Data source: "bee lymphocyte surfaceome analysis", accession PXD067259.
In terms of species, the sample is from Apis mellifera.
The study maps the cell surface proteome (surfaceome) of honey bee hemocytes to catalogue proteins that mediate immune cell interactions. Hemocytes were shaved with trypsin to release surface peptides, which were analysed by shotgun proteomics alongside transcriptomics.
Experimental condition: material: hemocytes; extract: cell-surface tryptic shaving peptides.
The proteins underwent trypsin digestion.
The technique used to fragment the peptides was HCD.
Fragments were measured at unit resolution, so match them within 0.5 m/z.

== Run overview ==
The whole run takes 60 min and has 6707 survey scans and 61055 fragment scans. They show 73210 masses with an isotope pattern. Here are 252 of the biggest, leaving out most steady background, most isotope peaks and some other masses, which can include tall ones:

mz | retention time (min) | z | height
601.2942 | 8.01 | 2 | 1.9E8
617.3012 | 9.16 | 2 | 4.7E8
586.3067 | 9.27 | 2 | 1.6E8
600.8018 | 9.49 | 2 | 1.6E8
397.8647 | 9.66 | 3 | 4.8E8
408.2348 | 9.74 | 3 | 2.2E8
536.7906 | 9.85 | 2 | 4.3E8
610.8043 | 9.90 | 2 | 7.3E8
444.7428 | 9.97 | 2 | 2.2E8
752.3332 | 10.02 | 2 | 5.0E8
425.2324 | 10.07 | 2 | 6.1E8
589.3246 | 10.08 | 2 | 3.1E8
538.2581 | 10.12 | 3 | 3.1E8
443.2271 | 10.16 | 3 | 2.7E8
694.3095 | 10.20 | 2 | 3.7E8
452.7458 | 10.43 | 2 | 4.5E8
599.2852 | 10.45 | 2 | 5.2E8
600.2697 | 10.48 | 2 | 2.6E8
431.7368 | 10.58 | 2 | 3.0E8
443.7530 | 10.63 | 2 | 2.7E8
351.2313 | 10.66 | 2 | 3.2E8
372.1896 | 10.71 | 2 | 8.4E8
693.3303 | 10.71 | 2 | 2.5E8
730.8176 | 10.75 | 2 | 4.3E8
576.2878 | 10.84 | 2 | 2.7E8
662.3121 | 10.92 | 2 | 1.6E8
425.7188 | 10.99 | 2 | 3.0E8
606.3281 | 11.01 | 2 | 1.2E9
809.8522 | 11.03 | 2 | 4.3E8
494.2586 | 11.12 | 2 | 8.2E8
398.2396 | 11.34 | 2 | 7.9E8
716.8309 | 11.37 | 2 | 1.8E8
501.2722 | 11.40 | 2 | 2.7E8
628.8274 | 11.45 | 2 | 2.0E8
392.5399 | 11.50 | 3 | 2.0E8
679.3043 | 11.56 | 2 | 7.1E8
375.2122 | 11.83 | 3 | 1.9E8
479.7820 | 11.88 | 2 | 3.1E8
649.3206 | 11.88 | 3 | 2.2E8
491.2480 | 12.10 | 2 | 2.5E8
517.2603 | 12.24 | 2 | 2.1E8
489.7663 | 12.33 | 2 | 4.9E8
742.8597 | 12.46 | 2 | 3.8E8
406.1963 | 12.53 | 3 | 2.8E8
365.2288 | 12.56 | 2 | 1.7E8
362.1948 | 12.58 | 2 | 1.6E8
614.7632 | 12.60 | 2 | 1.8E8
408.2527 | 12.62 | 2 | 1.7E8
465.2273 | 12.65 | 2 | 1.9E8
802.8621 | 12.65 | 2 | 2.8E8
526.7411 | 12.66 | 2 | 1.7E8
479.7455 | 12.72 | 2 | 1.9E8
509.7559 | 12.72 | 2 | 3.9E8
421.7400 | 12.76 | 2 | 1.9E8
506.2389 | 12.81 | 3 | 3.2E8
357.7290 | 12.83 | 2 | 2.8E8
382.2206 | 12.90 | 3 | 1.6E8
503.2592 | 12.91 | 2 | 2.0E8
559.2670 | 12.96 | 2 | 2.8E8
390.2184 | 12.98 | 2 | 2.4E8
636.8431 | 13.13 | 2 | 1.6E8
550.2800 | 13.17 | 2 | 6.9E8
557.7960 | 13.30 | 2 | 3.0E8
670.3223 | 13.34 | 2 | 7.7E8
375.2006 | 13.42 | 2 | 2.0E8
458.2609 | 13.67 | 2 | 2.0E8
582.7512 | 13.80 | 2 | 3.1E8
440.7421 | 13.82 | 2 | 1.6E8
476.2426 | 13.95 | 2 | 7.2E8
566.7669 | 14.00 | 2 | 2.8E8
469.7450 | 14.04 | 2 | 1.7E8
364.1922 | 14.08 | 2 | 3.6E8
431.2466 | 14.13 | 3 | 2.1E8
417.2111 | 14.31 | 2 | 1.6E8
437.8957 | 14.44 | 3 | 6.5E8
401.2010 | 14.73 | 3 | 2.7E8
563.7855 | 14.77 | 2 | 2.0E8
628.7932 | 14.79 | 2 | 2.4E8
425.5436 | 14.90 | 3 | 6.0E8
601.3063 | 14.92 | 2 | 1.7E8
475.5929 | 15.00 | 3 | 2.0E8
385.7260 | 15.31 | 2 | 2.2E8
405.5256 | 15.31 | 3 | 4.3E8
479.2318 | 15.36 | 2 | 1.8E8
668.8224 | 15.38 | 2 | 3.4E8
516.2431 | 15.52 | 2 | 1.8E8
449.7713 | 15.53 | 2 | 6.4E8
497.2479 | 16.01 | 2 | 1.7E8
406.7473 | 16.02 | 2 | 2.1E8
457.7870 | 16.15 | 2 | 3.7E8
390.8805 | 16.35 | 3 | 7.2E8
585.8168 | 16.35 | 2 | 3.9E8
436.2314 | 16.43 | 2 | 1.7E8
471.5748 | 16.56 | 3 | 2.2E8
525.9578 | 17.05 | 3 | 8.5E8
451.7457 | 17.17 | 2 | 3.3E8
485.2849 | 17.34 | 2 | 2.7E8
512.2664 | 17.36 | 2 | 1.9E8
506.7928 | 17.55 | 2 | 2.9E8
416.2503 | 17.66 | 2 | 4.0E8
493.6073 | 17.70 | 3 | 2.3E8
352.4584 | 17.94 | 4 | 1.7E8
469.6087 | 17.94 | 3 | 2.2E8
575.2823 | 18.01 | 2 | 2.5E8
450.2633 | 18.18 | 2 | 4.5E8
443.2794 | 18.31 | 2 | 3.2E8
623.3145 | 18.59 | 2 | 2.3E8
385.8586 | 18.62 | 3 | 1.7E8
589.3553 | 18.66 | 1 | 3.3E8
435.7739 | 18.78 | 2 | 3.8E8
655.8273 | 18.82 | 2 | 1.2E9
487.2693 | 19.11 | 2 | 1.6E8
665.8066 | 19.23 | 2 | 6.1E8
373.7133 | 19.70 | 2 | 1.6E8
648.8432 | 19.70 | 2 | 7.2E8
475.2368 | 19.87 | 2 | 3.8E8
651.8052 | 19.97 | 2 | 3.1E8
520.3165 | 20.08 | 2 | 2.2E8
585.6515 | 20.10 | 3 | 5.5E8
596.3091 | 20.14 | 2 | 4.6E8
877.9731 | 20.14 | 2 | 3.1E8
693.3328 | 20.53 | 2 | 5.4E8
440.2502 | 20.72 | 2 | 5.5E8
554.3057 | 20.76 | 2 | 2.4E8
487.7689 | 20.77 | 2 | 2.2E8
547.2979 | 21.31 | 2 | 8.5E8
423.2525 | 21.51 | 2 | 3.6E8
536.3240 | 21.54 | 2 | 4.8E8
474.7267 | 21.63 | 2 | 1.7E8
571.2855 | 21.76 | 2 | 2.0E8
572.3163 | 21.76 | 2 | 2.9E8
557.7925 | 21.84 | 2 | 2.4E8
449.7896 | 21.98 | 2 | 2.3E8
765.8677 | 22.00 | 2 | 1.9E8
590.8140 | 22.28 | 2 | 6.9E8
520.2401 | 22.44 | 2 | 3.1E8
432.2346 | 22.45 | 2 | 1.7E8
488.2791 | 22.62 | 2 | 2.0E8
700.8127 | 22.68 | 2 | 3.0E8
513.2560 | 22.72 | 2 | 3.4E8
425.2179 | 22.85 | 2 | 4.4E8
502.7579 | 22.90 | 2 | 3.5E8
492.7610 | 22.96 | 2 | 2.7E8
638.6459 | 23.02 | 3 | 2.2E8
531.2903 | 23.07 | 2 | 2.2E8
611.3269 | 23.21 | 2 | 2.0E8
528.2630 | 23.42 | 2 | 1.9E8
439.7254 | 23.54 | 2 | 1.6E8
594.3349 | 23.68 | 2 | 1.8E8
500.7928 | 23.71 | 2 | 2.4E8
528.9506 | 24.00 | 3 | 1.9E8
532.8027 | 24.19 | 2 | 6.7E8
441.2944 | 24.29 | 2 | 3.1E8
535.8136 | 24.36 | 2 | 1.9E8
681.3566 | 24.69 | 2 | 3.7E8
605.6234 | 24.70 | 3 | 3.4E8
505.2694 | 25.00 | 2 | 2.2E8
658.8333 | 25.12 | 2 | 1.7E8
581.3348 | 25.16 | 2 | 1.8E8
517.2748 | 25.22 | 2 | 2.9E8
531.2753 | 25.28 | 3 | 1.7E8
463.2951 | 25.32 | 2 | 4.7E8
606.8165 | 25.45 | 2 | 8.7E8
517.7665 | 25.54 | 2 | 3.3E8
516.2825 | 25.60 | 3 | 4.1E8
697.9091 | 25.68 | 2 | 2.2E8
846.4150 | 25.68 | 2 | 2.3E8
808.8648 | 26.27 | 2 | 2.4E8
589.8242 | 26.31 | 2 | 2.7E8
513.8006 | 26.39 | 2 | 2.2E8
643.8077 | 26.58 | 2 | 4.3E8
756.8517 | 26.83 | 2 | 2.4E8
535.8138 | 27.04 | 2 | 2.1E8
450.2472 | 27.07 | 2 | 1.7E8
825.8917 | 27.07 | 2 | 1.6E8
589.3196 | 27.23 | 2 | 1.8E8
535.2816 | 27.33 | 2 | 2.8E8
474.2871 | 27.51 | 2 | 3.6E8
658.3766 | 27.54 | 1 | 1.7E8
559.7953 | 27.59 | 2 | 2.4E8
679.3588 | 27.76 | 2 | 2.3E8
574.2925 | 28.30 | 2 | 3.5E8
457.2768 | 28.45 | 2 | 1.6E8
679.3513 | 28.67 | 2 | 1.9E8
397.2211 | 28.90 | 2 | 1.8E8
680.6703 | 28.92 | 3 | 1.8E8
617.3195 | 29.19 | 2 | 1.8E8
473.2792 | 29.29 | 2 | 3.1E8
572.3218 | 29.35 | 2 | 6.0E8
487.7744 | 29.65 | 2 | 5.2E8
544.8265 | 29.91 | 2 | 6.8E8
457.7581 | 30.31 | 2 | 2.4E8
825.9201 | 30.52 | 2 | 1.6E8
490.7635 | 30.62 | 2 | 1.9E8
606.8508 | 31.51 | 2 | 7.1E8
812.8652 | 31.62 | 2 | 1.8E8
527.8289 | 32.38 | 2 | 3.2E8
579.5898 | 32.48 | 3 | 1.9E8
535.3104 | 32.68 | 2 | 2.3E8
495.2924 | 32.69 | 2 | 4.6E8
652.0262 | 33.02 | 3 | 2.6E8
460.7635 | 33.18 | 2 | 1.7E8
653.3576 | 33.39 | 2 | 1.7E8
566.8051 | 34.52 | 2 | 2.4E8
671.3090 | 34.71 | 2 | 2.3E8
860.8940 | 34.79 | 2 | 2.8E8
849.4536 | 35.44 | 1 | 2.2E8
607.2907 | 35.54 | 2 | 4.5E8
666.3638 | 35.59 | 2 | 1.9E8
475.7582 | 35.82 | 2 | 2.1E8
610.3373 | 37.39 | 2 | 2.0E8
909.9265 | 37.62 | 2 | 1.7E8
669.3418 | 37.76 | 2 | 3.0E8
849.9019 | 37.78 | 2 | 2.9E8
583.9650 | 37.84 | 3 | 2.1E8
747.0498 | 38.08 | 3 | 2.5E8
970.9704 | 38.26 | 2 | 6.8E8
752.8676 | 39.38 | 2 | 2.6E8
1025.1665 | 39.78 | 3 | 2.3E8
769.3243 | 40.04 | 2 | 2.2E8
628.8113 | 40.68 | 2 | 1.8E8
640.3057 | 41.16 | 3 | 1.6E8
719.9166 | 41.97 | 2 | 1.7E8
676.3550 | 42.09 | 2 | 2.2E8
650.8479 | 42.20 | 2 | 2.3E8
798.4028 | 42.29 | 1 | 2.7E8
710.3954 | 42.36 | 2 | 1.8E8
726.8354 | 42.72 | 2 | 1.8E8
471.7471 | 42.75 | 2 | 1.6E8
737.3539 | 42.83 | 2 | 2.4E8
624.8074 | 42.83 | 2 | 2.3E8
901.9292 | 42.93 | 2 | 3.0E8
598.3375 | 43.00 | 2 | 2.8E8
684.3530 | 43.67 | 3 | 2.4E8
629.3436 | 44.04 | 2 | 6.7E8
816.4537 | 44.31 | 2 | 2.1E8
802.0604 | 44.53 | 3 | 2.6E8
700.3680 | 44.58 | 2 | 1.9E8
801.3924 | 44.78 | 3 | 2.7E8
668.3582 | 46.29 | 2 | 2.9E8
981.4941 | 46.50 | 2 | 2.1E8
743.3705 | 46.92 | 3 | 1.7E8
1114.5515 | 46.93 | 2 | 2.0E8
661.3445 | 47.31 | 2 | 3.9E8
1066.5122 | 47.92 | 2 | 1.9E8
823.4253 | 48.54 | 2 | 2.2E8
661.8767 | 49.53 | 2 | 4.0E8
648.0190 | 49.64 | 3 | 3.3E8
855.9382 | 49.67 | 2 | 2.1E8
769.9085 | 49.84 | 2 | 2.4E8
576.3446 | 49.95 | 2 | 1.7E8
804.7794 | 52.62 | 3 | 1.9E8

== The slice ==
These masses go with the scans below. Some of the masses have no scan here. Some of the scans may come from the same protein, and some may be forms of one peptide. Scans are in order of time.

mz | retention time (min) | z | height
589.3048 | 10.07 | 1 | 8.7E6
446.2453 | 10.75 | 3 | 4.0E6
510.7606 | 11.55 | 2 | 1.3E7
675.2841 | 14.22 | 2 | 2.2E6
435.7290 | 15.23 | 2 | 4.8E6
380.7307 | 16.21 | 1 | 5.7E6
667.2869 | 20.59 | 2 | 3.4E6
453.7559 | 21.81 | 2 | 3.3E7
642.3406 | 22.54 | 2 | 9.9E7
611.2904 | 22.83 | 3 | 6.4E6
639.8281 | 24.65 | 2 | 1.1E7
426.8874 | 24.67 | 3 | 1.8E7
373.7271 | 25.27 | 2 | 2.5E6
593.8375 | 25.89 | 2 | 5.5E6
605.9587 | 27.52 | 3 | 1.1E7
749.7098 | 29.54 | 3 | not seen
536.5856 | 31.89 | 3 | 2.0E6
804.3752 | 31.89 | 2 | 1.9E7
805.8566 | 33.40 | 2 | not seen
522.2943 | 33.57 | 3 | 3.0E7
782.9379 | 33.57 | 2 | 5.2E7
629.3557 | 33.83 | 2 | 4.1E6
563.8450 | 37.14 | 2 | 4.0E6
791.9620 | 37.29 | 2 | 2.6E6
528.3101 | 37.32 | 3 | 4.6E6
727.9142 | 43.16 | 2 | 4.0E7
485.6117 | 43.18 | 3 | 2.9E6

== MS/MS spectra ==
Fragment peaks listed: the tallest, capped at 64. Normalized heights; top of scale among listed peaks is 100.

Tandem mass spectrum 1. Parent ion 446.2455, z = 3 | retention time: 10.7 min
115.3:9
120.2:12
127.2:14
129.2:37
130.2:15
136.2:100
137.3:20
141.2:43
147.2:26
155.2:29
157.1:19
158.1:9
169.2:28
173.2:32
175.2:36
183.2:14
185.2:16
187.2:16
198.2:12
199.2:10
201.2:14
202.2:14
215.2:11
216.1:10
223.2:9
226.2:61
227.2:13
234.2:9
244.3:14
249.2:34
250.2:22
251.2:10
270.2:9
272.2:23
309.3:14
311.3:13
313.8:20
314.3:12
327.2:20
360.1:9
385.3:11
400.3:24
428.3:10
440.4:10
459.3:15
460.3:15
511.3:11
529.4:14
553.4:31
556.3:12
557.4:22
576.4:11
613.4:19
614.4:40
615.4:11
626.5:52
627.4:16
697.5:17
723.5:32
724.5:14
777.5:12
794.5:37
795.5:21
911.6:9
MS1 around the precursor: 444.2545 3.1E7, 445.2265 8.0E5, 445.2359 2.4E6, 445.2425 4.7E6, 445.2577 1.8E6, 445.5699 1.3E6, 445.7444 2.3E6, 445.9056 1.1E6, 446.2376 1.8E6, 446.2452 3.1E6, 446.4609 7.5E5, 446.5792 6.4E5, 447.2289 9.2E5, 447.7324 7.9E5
Annotation: 175.2 is y1 +R, 272.2 is y2 +P, 400.3 is y3 +K, 529.4 is y4 +E, 626.5 is y5 +P, 697.5 is y6 +A, 911.6 is y8 +TL, 201.2 is b2 +EA, 157.1 is y1-H2O, 183.2 is b2-H2O, 173.2 is a2, 270.2 is a3, 511.3 is y4-H2O or y9-H2O^2, 440.4 is parent-H2O^3, 627.4 is y5 M+1
Best match: EAPQTLAPEKPR, 99%
Protein: Splicing factor 3A subunit 2 (552334, A0A7M7RD39)

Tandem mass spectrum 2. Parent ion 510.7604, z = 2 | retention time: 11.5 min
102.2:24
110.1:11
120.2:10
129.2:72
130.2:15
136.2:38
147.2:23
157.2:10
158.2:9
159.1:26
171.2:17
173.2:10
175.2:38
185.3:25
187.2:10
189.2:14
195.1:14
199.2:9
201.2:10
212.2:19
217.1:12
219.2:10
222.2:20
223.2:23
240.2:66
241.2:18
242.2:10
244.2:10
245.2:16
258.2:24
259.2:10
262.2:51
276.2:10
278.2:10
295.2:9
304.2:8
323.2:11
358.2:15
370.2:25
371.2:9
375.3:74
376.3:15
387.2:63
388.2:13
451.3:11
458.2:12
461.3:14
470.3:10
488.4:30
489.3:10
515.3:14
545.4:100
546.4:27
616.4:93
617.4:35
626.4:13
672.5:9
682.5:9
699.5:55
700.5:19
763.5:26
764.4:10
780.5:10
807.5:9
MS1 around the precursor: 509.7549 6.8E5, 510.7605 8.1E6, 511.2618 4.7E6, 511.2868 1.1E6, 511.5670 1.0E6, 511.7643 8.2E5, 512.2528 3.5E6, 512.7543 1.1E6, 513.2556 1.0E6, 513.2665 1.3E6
Annotation: 175.2 is y1 +R, 262.2 is y2 +S, 375.3 is y3 +L, 488.4 is y4 +I, 545.4 is y5 +G, 616.4 is y6 +A, 763.5 is y7 +M[Oxidation], 258.2 is b2 +EQ, 157.2 is y1-H2O, 244.2 is y2-H2O, 240.2 is b2-H2O, 387.2 is b3-H2O, 458.2 is b4-H2O, 515.3 is b5-H2O, 102.2 is a1, 376.3 is y3 M+1, 489.3 is y4 M+1, 546.4 is y5 M+1, 617.4 is y6 M+1, 764.4 is y7 M+1
Best match: EQM[Oxidation]AGILSR, 99%
Protein: Icarapin-like (Q5BLY4)

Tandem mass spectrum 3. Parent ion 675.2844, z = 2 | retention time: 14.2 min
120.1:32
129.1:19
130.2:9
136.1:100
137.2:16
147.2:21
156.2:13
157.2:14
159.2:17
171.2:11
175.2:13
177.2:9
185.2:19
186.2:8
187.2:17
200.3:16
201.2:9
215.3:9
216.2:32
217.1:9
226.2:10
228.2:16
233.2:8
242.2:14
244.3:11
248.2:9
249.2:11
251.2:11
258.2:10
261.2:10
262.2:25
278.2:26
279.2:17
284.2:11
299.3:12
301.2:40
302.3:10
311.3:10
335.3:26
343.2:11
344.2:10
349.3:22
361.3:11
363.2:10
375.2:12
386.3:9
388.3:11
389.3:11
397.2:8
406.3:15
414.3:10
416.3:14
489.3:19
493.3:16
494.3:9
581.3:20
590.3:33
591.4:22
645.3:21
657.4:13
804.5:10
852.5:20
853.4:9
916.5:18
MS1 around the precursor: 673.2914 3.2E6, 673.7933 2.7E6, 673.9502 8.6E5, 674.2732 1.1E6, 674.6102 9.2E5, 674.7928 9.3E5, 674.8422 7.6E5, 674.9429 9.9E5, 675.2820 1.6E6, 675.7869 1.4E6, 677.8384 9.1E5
Annotation: 156.2 is y1 +H, 645.3 is y6, 916.5 is y9 +PSS, 159.2 is b2 +TG, 216.2 is b3 +G, 363.2 is b4 +F, 416.3 is b5-H2O, 335.3 is a4, 406.3 is a5, 120.1 is imm. F
Best match: TGGFAPSSPGM[Oxidation]GMH, 70% / TGGFAPSSPGMGM[Oxidation]H, 10%
Too few site-determining ions to place the modification firmly.
Protein: Transmembrane emp24 domain-containing protein eca (LOC412554, A0A7M7R5U1), if the peptide is right

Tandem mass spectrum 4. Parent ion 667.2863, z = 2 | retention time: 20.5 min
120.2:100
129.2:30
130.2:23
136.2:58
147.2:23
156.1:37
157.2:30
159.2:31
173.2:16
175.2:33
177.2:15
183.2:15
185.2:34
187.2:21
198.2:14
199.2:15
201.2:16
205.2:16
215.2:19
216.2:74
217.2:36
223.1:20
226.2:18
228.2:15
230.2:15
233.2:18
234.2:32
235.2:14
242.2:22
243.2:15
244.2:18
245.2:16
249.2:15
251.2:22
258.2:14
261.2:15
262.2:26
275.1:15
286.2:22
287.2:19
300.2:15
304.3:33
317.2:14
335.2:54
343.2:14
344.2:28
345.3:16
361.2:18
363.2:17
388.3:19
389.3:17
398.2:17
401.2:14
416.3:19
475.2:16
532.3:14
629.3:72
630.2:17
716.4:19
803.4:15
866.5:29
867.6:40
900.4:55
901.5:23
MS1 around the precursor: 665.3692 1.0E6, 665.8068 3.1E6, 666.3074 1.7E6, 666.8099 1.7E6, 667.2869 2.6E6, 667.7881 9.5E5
Annotation: 156.1 is y1 +H, 344.2 is y3 +GM, 475.2 is y4 +M, 532.3 is y5 +G, 629.3 is y6 +P, 716.4 is y7 +S, 803.4 is y8 +S, 900.4 is y9 +P, 159.2 is b2 +TG, 216.2 is b3 +G, 363.2 is b4 +F, 198.2 is b3-H2O, 416.3 is b5-H2O, 335.2 is a4, 120.2 is imm. F, 630.2 is y6 M+1, 901.5 is y9 M+1
Best match: TGGFAPSSPGMGMH, 99%
Protein: Transmembrane emp24 domain-containing protein eca (LOC412554, A0A7M7R5U1)

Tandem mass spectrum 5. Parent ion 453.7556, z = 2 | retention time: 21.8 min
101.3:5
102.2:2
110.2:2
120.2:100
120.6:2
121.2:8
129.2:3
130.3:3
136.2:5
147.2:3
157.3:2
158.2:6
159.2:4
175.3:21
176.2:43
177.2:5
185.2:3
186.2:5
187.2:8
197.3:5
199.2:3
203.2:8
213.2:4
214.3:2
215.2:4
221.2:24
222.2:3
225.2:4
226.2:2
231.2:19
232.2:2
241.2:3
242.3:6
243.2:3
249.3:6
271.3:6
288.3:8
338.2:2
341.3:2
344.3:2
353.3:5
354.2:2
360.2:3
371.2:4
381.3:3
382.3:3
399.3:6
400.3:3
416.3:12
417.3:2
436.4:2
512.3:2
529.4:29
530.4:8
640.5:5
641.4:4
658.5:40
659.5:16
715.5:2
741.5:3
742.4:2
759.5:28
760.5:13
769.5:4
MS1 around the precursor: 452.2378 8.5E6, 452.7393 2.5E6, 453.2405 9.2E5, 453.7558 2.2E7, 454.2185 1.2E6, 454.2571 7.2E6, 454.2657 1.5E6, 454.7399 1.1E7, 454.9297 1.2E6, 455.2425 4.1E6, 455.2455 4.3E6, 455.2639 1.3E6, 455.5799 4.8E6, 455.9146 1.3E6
Annotation: 175.3 is y1 +R, 288.3 is y2 +L, 416.3 is y3 +Q, 529.4 is y4 +L, 658.5 is y5 +E, 759.5 is y6 +T, 249.3 is b2 +FT, 158.2 is y1-NH3, 271.3 is y2-NH3, 399.3 is y3-NH3, 512.3 is y4-NH3, 640.5 is y5-H2O, 741.5 is y6-H2O, 231.2 is b2-H2O, 360.2 is b3-H2O, 715.5 is b6-NH3, 221.2 is a2, 417.3 is y3 M+1, 530.4 is y4 M+1, 659.5 is y5 M+1, 760.5 is y6 M+1
Best match: FTELQLR, 98%
Protein: Transmembrane emp24 domain-containing protein eca (LOC412554, A0A7M7R5U1)

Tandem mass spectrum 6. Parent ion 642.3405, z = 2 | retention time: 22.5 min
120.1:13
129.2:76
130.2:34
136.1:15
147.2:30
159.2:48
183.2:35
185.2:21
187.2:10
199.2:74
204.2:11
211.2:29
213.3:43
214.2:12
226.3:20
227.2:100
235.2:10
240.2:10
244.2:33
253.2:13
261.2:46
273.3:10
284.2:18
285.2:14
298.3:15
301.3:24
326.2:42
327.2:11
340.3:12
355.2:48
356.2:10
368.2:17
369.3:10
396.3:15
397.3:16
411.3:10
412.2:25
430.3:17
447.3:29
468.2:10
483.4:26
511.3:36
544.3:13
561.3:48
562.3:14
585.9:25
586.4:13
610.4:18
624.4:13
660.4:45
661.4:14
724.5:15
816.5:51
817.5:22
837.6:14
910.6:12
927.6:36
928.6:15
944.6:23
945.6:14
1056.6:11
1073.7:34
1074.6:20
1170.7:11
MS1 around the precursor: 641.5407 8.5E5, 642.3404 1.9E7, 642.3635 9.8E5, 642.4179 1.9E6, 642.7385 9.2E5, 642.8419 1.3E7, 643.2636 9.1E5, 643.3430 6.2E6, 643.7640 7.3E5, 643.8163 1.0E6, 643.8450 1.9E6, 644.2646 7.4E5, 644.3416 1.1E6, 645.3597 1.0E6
Annotation: 147.2 is y1 +K, 261.2 is y2 +N, 447.3 is y3 +W, 561.3 is y4 +N, 660.4 is y5 +V, 816.5 is y7 +GV, 944.6 is y8 +Q, 1073.7 is y9 +E, 1170.7 is y10 +P, 585.9 is y10^2, 211.2 is b2 +IP, 340.3 is b3 +E, 468.2 is b4 +Q, 624.4 is b6 +GV, 837.6 is b8 +VN, 129.2 is y1-H2O, 244.2 is y2-NH3, 430.3 is y3-NH3, 544.3 is y4-NH3, 1056.6 is y9-NH3, 183.2 is a2, 159.2 is imm. W, 562.3 is y4 M+1, 661.4 is y5 M+1, 817.5 is y7 M+1, 945.6 is y8 M+1, 1074.6 is y9 M+1
Best match: IPEQGVVNWNK, 99%
Protein: Icarapin-like (Q5BLY4)

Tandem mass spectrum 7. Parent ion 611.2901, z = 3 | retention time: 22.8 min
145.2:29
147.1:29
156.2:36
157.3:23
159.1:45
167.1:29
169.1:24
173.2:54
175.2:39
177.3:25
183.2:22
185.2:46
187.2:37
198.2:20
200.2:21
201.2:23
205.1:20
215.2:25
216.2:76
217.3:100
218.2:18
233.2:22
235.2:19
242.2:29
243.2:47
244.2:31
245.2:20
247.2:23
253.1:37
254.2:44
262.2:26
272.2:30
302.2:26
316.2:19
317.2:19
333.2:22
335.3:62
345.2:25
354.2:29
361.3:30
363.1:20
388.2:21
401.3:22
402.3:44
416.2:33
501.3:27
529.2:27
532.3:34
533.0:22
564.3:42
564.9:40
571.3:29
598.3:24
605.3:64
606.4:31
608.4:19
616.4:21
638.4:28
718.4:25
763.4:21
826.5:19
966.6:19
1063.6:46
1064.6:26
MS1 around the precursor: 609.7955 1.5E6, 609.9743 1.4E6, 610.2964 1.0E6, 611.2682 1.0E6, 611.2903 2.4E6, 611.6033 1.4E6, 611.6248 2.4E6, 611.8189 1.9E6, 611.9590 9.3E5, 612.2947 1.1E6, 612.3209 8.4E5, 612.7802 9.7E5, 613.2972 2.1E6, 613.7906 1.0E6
Against scan 4, the neutral mass is about 498.29 Da heavier. Shared peaks include scan 4's b2, b3 and b4.
Annotation: 175.2 is y1 +R, 402.3 is y3 +QV, 501.3 is y4 +V, 638.4 is y5 +H, 826.5 is y7 +GM, 564.3 is y10^2 +PGM[Oxidation], 159.1 is b2 +TG, 216.2 is b3 +G, 363.1 is b4 +F, 1063.6 is b12, 532.3 is b12^2, 198.2 is b3-H2O, 345.2 is b4-H2O, 605.3 is parent-H2O^3, 1064.6 is b12 M+1
Best match: TGGFAPSSPGM[Oxidation]GMHVQVR, 90% / TGGFAPSSPGMGM[Oxidation]HVQVR, 10%
Too few site-determining ions to place the modification firmly.
Protein: Transmembrane emp24 domain-containing protein eca (LOC412554, A0A7M7R5U1)

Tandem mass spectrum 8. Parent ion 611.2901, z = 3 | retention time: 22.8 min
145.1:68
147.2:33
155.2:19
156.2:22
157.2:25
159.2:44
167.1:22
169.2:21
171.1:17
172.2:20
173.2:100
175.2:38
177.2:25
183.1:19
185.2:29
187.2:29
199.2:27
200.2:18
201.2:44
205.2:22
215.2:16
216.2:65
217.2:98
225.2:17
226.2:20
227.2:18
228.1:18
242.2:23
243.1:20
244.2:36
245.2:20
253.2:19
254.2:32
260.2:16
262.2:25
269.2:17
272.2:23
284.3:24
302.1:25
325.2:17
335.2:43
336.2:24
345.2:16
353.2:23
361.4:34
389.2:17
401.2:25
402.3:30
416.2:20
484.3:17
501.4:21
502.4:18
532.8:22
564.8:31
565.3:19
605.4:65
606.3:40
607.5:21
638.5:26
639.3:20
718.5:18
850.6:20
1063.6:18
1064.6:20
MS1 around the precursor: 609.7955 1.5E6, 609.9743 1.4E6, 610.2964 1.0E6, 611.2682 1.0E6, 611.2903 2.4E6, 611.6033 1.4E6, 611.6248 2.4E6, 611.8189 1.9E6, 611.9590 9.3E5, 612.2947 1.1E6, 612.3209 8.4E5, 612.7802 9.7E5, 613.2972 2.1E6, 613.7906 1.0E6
Same precursor as scan 7 and at about the same time. Shared peaks include that scan's b2, b3, b12, y1, y3, y4, y5 and y10^2.
Annotation: 175.2 is y1 +R, 402.3 is y3 +QV, 501.4 is y4 +V, 638.5 is y5 +H, 564.8 is y10^2, 159.2 is b2 +TG, 216.2 is b3 +G, 1063.6 is b12, 157.2 is y1-H2O, 345.2 is b4-H2O, 416.2 is b5-H2O, 335.2 is a4, 605.4 is parent-H2O^3
Best match: TGGFAPSSPGM[Oxidation]GMHVQVR, 55% / TGGFAPSSPGMGM[Oxidation]HVQVR, 45%
Too few site-determining ions to place the modification firmly.
Protein: Transmembrane emp24 domain-containing protein eca (LOC412554, A0A7M7R5U1)

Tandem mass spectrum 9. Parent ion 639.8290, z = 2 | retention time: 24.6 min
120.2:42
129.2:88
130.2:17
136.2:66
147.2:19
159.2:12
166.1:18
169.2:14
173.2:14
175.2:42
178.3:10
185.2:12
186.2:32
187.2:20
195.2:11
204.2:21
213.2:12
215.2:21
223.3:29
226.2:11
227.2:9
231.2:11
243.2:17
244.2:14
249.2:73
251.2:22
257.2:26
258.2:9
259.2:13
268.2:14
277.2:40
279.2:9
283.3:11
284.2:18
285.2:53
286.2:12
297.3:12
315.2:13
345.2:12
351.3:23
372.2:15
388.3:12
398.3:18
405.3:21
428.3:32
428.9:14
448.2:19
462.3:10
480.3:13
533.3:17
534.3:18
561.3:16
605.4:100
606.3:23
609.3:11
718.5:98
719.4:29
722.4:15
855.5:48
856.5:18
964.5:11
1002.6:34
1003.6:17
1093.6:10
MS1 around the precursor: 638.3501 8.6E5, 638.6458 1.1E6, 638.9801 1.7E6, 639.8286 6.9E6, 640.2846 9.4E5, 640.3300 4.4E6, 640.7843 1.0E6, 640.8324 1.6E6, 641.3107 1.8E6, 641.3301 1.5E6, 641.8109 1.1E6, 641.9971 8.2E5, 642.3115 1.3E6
Annotation: 175.2 is y1 +R, 405.3 is y3 +TE, 534.3 is y4 +E, 605.4 is y5 +A, 718.5 is y6 +I, 855.5 is y7 +H, 428.3 is y7^2, 1002.6 is y8 +F, 277.2 is b2 +LY, 561.3 is b4 +FH, 388.3 is y3-NH3, 259.2 is b2-H2O, 249.2 is a2, 533.3 is a4, 120.2 is imm. F, 136.2 is imm. Y, 606.3 is y5 M+1, 719.4 is y6 M+1, 1003.6 is y8 M+1
Best match: LYFHIAETER, 98%
Protein: Transmembrane emp24 domain-containing protein eca (LOC412554, A0A7M7R5U1)

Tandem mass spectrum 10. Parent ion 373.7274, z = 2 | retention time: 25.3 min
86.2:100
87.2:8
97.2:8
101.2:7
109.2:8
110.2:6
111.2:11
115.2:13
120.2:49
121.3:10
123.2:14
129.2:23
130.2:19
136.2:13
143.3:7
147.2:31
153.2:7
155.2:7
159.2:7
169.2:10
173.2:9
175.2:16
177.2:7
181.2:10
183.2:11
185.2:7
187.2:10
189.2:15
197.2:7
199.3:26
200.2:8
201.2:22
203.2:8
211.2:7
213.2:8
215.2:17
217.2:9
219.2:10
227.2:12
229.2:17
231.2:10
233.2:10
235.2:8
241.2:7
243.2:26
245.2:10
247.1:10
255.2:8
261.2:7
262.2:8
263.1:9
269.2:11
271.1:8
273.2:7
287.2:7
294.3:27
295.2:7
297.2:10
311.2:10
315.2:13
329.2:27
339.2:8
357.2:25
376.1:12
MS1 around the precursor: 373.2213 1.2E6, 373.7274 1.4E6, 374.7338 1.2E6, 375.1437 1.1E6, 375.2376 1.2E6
Annotation: none
Best match: not identified

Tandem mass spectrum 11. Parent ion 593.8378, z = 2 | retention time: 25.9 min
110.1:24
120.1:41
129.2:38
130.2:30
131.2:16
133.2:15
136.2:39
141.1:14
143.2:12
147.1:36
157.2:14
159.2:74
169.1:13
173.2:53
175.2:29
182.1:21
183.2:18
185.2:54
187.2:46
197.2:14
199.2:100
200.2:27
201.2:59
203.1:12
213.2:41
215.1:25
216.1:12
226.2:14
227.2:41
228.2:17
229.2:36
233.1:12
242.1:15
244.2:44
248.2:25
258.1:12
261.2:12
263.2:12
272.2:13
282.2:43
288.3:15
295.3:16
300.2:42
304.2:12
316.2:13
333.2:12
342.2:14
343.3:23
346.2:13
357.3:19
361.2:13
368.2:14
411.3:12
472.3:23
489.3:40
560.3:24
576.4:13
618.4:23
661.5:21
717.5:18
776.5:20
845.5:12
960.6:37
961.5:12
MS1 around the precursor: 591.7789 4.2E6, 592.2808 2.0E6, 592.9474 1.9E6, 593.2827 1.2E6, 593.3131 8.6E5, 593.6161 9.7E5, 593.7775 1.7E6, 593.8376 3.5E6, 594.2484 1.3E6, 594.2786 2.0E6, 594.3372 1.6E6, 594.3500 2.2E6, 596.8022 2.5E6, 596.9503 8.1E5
Annotation: 147.1 is y1 +K, 248.2 is y2 +T, 361.2 is y3 +I, 489.3 is y4 +Q, 618.4 is y5 +E, 717.5 is y6 +V, 845.5 is y7 +Q, 960.6 is y8 +D, 227.2 is b2 +LL, 342.2 is b3 +D, 129.2 is y1-H2O, 343.3 is y3-H2O, 199.2 is a2, 961.5 is y8 M+1
Best match: LLDQVEQITK, 99%
Protein: Transmembrane emp24 domain-containing protein eca (LOC412554, A0A7M7R5U1)

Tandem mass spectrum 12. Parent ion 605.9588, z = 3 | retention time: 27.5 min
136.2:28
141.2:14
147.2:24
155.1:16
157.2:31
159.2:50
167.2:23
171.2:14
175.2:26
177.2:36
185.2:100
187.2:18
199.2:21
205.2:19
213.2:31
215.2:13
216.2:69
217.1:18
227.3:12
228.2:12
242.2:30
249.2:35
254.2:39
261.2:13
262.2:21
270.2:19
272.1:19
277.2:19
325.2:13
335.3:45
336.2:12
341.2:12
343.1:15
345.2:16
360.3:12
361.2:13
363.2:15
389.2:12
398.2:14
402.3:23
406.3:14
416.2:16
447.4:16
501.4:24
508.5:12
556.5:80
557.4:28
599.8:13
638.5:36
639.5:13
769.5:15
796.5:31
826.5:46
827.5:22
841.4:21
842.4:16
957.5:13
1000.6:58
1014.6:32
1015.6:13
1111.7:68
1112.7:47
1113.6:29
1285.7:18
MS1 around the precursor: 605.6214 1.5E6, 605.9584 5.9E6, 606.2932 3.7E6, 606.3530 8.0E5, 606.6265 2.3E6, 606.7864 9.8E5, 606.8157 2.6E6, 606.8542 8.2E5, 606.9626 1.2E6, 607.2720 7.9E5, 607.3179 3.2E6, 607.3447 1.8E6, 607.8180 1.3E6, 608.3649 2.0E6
Relative to scan 7, the neutral mass is about 15.99 Da lighter. The peaks in common include scan 7's b2, b3, b4, y1, y3, y4, y5 and y7. Shifted by that mass, divided by the ion's charge: scan 7's y10^2 to 556.5.
Annotation: 175.2 is y1 +R, 402.3 is y3 +QV, 501.4 is y4 +V, 638.5 is y5 +H, 769.5 is y6 +M, 826.5 is y7 +G, 957.5 is y8 +M, 1014.6 is y9 +G, 1111.7 is y10 +P, 556.5 is y10^2, 599.8 is y11^2 +S, 1285.7 is y12 +S, 159.2 is b2 +TG, 216.2 is b3 +G, 363.2 is b4 +F, 157.2 is y1-H2O, 141.2 is b2-H2O, 345.2 is b4-H2O, 416.2 is b5-H2O, 841.4 is b10-H2O, 335.3 is a4, 406.3 is a5, 639.5 is y5 M+1, 827.5 is y7 M+1, 1015.6 is y9 M+1, 1112.7 is y10 M+1
Best match: TGGFAPSSPGMGMHVQVR, 99%
Protein: Transmembrane emp24 domain-containing protein eca (LOC412554, A0A7M7R5U1)

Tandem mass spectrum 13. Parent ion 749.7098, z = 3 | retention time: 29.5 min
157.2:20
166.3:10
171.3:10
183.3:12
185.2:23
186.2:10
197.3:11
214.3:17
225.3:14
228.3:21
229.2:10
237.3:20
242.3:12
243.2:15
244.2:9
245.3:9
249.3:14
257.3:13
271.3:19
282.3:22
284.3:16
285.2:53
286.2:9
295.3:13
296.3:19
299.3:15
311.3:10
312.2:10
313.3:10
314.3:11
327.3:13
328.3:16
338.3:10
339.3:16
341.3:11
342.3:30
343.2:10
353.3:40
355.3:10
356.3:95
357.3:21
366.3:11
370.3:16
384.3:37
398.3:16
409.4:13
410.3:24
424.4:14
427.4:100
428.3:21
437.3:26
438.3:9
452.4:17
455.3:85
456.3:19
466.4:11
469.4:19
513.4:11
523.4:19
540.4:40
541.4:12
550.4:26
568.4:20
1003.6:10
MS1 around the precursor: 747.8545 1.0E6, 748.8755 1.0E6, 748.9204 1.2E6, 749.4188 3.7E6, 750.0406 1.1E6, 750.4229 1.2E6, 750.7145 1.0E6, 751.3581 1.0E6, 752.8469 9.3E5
Annotation: 284.3 is y2 +HK, 355.3 is y3 +A, 237.3 is b2 +VH
Best match: VHLDIQVGEHAIDYSNTAHK, 90%
Protein: Transmembrane emp24 domain-containing protein eca (LOC412554, A0A7M7R5U1)

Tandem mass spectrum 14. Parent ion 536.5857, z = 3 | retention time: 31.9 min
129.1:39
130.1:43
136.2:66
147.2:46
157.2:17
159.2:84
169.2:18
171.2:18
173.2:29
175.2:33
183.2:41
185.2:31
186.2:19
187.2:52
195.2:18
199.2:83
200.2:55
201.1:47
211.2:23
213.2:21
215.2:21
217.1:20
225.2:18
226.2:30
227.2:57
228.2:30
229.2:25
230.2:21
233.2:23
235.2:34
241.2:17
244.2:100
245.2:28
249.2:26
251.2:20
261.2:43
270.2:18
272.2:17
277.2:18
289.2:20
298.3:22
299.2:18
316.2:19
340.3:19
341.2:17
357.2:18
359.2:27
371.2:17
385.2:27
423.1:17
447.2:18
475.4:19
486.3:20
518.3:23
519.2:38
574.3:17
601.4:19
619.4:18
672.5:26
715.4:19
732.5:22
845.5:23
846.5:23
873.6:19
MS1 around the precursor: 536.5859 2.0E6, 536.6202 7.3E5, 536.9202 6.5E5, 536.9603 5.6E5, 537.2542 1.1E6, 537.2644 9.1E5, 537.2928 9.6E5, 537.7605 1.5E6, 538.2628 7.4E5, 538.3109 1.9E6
Annotation: 147.2 is y1 +K, 244.2 is y2 +P, 357.2 is y3 +I, 486.3 is y4 +E, 715.4 is y6 +DN, 187.2 is b2 +SV, 316.2 is b3 +E, 447.2 is b8^2, 129.1 is y1-H2O, 226.2 is y2-H2O, 340.3 is y3-NH3, 169.2 is b2-H2O, 298.3 is b3-H2O, 385.2 is b4-H2O, 159.2 is a2
Best match: SVESVEDFDNEIPK, 99%
Protein: Icarapin-like (Q5BLY4)

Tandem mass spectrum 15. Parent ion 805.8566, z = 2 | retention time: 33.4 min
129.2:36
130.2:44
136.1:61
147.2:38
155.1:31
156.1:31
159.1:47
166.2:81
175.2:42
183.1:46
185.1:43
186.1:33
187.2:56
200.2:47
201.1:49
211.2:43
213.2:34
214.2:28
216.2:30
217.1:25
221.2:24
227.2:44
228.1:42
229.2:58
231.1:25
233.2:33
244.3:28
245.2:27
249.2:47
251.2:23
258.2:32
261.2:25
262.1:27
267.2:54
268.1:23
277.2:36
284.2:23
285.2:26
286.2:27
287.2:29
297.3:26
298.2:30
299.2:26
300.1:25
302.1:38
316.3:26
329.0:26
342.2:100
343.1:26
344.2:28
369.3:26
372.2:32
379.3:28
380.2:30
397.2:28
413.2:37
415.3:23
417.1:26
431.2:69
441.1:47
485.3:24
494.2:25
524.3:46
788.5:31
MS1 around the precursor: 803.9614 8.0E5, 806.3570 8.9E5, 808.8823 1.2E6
Annotation: none
Best match: unassigned

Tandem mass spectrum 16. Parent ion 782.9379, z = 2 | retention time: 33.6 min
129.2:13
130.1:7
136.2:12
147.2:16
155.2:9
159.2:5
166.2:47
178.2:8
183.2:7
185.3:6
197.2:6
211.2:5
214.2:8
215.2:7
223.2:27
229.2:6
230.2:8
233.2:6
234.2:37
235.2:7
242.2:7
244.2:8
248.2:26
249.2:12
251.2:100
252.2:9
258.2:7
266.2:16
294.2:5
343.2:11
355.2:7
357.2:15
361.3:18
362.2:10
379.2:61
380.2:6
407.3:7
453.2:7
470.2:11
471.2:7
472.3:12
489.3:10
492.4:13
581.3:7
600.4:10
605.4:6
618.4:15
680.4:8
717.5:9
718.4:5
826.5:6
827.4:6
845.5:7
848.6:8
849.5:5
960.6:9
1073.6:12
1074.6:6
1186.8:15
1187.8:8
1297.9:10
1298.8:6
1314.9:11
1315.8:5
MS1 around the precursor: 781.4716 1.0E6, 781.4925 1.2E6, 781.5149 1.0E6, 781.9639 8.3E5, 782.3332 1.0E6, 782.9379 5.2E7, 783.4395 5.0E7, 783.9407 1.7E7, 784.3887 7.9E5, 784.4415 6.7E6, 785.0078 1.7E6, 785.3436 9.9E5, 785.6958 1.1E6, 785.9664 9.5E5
Compared with scan 11, this peptide measures about 378.20 Da heavier. Shared peaks include that scan's y1, y2, y4, y5, y6, y7 and y8. Shifted by that mass: scan 11's b2 to 605.4 (b5 here).
Annotation: 147.2 is y1 +K, 248.2 is y2 +T, 489.3 is y4 +QI, 618.4 is y5 +E, 717.5 is y6 +V, 845.5 is y7 +Q, 960.6 is y8 +D, 1073.6 is y9 +L, 1186.8 is y10 +L, 1314.9 is y11 +Q, 251.2 is b2 +IH, 379.2 is b3 +Q, 492.4 is b4 +L, 605.4 is b5 +L, 848.6 is b7 +DQ, 129.2 is y1-H2O, 230.2 is y2-H2O, 343.2 is y3-H2O, 600.4 is y5-H2O, 233.2 is b2-H2O, 234.2 is b2-NH3, 223.2 is a2, 361.3 is y3 or b3-H2O, 380.2 is b3 M+1, 718.4 is y6 M+1, 849.5 is b7 M+1, 1074.6 is y9 M+1, 1315.8 is y11 M+1
Best match: IHQLLDQVEQITK, 99%
Protein: Transmembrane emp24 domain-containing protein eca (LOC412554, A0A7M7R5U1)

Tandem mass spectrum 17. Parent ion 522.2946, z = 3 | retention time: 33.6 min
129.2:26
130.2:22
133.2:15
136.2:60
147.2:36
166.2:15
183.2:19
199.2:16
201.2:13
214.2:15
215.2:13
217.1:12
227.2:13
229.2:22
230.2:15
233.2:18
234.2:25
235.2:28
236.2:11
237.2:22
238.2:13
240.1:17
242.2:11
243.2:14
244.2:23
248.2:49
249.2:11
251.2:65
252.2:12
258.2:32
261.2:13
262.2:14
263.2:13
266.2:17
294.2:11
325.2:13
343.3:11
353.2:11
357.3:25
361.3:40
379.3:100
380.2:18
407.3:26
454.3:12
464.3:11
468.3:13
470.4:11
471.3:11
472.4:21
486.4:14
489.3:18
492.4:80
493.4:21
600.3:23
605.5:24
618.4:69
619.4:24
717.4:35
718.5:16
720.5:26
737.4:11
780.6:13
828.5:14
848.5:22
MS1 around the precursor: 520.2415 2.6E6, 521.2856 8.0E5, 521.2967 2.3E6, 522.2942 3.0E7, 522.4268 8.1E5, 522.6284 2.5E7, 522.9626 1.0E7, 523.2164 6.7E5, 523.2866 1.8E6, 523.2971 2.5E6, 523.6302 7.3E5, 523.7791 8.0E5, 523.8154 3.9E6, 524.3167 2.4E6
The same neutral mass as scan 16, in a different charge state and at about the same time. Shared peaks include scan 16's b4, b5, b7, y1, y2, y4, y5 and y6.
Annotation: 147.2 is y1 +K, 248.2 is y2 +T, 361.3 is y3 +I, 489.3 is y4 +Q, 618.4 is y5 +E, 717.4 is y6 +V, 251.2 is b2 +IH, 379.3 is b3 +Q, 492.4 is b4 +L, 605.5 is b5 +L, 720.5 is b6 +D, 848.5 is b7 +Q, 343.3 is y3-H2O, 600.3 is y5-H2O, 233.2 is b2-H2O, 464.3 is a4, 380.2 is b3 M+1, 493.4 is b4 M+1, 619.4 is y5 M+1, 718.5 is y6 M+1
Best match: IHQLLDQVEQITK, 99%
Protein: Transmembrane emp24 domain-containing protein eca (LOC412554, A0A7M7R5U1)

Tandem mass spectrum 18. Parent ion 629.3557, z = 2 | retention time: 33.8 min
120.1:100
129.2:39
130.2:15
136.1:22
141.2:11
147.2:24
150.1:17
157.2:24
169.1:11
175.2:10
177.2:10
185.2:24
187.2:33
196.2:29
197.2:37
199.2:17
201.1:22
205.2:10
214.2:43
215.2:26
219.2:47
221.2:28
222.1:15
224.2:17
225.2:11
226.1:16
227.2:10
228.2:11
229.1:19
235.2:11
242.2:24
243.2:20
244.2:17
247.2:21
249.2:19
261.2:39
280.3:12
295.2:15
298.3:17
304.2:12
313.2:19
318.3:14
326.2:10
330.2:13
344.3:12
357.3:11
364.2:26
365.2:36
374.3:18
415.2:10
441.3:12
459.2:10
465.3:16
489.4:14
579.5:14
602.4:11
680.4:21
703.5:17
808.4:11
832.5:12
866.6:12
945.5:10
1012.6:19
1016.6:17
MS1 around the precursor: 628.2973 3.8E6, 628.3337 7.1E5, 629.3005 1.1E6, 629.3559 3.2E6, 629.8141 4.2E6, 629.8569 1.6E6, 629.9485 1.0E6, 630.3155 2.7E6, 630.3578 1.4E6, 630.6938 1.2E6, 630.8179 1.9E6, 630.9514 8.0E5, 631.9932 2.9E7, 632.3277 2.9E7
Annotation: 147.2 is y1 +K, 261.2 is y2 +N, 374.3 is y3 +L, 489.4 is y4 +D, 602.4 is y5 +I, 703.5 is y6 +T, 832.5 is y7 +E, 945.5 is y8 +L, 1016.6 is y9 +A, 242.2 is b2 +QL, 313.2 is b3 +A, 129.2 is y1-H2O, 357.3 is y3-NH3, 224.2 is b2-H2O, 295.2 is b3-H2O, 866.6 is b8-H2O, 214.2 is a2
Best match: QLALETIDLNK, 99%
Protein: Splicing factor 3A subunit 2 (552334, A0A7M7RD39)

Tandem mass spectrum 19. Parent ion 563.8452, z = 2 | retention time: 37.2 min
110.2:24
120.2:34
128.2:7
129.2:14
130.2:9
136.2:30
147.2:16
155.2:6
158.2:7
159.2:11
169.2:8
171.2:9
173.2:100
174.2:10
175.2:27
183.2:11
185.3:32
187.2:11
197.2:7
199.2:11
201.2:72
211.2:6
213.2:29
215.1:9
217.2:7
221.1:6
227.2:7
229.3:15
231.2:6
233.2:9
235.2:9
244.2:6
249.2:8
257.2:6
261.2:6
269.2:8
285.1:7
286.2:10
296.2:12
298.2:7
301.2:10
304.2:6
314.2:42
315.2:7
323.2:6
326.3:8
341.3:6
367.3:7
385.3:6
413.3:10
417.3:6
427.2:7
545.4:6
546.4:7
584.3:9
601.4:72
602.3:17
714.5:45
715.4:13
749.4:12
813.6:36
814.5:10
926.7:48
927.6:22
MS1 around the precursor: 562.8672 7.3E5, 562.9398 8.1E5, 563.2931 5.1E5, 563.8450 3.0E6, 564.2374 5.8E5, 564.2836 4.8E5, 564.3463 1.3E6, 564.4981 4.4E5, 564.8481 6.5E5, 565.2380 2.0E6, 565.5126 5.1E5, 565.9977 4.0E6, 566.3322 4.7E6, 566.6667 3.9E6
Annotation: 175.2 is y1 +R, 304.2 is y2 +E, 417.3 is y3 +I, 601.4 is y5 +PS, 301.2 is y5^2, 714.5 is y6 +L, 813.6 is y7 +V, 926.7 is y8 +L, 201.2 is b2 +TV, 314.2 is b3 +L, 413.3 is b4 +V, 158.2 is y1-NH3, 584.3 is y5-NH3, 183.2 is b2-H2O, 296.2 is b3-H2O, 173.2 is a2, 385.3 is a4, 286.2 is a3 or y2-H2O, 602.3 is y5 M+1, 715.4 is y6 M+1, 814.5 is y7 M+1, 927.6 is y8 M+1
Best match: TVLVLPSIER, 99%
Protein: Icarapin-like (Q5BLY4)

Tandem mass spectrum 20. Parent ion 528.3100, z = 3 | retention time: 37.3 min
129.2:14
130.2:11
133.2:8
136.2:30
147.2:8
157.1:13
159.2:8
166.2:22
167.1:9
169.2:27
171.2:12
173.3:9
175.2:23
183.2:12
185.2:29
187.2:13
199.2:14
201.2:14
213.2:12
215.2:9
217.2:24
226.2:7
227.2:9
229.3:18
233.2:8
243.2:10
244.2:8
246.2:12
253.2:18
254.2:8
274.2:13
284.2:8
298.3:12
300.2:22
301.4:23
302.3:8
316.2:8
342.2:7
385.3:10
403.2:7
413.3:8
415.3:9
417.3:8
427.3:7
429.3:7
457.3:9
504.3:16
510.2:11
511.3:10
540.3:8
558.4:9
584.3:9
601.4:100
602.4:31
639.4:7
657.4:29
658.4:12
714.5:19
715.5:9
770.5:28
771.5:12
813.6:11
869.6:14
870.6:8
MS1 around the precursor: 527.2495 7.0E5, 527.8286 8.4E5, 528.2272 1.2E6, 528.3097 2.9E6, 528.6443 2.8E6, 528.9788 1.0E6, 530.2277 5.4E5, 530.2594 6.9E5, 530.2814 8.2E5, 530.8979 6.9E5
Compared with scan 19, the neutral mass is about 456.23 Da heavier. The peaks in common include scan 19's y1, y3, y5, y5^2, y6 and y7. Shifted by that mass: that scan's b2 to 657.4 (b6 here), b3 to 770.5 (b7 here), b4 to 869.6 (b8 here).
Annotation: 175.2 is y1 +R, 417.3 is y3 +IE, 504.3 is y4 +S, 601.4 is y5 +P, 301.4 is y5^2, 714.5 is y6 +L, 813.6 is y7 +V, 243.2 is b2 +KN, 342.2 is b3 +V, 457.3 is b4 +D, 229.3 is b4^2, 558.4 is b5 +T, 657.4 is b6 +V, 770.5 is b7 +L, 869.6 is b8 +V, 226.2 is b2-NH3, 639.4 is b6-H2O, 215.2 is a2, 429.3 is a4, 602.4 is y5 M+1, 658.4 is b6 M+1, 715.5 is y6 M+1, 771.5 is b7 M+1, 870.6 is b8 M+1
Best match: KNVDTVLVLPSIER, 99%
Protein: Icarapin-like (Q5BLY4)

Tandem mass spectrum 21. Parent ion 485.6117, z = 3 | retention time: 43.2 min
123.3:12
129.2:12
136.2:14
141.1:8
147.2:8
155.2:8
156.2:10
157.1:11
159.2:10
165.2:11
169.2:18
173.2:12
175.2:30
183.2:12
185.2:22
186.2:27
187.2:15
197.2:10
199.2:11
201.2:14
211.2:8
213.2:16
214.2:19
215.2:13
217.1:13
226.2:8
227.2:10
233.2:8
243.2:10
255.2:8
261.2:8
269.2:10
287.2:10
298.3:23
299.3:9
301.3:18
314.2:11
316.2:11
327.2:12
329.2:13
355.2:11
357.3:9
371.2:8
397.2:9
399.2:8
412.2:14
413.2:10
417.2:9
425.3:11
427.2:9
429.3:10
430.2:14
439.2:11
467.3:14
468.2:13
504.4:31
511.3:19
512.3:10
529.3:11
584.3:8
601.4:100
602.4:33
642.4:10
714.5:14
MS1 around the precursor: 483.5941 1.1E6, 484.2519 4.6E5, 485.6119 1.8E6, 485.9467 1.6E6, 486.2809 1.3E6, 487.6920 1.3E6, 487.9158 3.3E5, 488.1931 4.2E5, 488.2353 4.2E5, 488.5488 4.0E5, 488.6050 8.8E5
Relative to scan 20, this peptide measures about 128.09 Da lighter. Shared peaks include that scan's y1, y3, y4, y5 and y6. Shifted by that mass: that scan's b3 to 214.2 (b2 here), b4 to 329.2 (b3 here), b5 to 430.2 (b4 here), b6 to 529.3 (b5 here), b7 to 642.4 (b6 here).
Annotation: 175.2 is y1 +R, 417.2 is y3 +IE, 504.4 is y4 +S, 601.4 is y5 +P, 714.5 is y6 +L, 214.2 is b2 +NV, 329.2 is b3 +D, 430.2 is b4 +T, 529.3 is b5 +V, 642.4 is b6 +L, 157.1 is y1-H2O, 287.2 is y2-NH3, 399.2 is y3-H2O, 584.3 is y5-NH3, 412.2 is b4-H2O, 186.2 is a2, 301.3 is a3 or y5^2, 602.4 is y5 M+1
Best match: NVDTVLVLPSIER, 99%
Protein: Icarapin-like (Q5BLY4)

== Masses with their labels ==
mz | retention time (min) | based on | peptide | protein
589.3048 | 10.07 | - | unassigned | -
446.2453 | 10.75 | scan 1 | EAPQTLAPEKPR | Splicing factor 3A subunit 2 (A0A7M7RD39)
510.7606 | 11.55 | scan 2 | EQM[Oxidation]AGILSR | Icarapin-like (Q5BLY4)
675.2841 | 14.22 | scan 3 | TGGFAPSSPGM[Oxidation]GMH (uncertain) | Transmembrane emp24 domain-containing protein eca (A0A7M7R5U1), if the peptide is right
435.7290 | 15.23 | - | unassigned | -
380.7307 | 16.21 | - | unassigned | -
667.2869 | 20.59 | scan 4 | TGGFAPSSPGMGMH | Transmembrane emp24 domain-containing protein eca (A0A7M7R5U1)
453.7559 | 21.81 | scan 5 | FTELQLR | Transmembrane emp24 domain-containing protein eca (A0A7M7R5U1)
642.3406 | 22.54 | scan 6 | IPEQGVVNWNK | Icarapin-like (Q5BLY4)
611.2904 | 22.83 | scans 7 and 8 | TGGFAPSSPGM[Oxidation]GMHVQVR (site uncertain) | Transmembrane emp24 domain-containing protein eca (A0A7M7R5U1)
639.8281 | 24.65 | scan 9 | LYFHIAETER | Transmembrane emp24 domain-containing protein eca (A0A7M7R5U1)
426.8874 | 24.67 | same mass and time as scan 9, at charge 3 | LYFHIAETER | Transmembrane emp24 domain-containing protein eca (A0A7M7R5U1)
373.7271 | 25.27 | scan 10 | unassigned | -
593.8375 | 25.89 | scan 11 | LLDQVEQITK | Transmembrane emp24 domain-containing protein eca (A0A7M7R5U1)
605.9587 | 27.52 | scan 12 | TGGFAPSSPGMGMHVQVR | Transmembrane emp24 domain-containing protein eca (A0A7M7R5U1)
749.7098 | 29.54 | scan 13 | VHLDIQVGEHAIDYSNTAHK | Transmembrane emp24 domain-containing protein eca (A0A7M7R5U1)
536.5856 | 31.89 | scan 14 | SVESVEDFDNEIPK | Icarapin-like (Q5BLY4)
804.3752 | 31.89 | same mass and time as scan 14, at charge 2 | SVESVEDFDNEIPK | Icarapin-like (Q5BLY4)
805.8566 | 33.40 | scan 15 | unassigned | -
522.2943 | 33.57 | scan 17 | IHQLLDQVEQITK | Transmembrane emp24 domain-containing protein eca (A0A7M7R5U1)
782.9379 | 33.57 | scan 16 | IHQLLDQVEQITK | Transmembrane emp24 domain-containing protein eca (A0A7M7R5U1)
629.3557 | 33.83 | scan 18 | QLALETIDLNK | Splicing factor 3A subunit 2 (A0A7M7RD39)
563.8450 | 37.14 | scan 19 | TVLVLPSIER | Icarapin-like (Q5BLY4)
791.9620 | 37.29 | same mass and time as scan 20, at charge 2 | KNVDTVLVLPSIER | Icarapin-like (Q5BLY4)
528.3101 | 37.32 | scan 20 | KNVDTVLVLPSIER | Icarapin-like (Q5BLY4)
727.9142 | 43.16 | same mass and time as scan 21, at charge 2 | NVDTVLVLPSIER | Icarapin-like (Q5BLY4)
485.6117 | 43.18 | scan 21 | NVDTVLVLPSIER | Icarapin-like (Q5BLY4)

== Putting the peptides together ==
- Scans 1 and 18: 2 peptides of Splicing factor 3A subunit 2 (552334, A0A7M7RD39). These scans cover residues 32-42 and 92-103 of its 274 residues.
- Scans 2, 6, 14, 19, 20 and 21: 6 peptides of Icarapin-like (Q5BLY4). These scans cover residues 33-46, 101-120 and 202-215 of its 223 residues.
- Scans 4, 5, 7, 8, 9, 11, 12, 13, 16 and 17: 7 peptides of Transmembrane emp24 domain-containing protein eca (LOC412554, A0A7M7R5U1). These scans cover residues 20-29, 55-72, 119-138 and 141-160 of its 215 residues. Scan 3 may belong here too.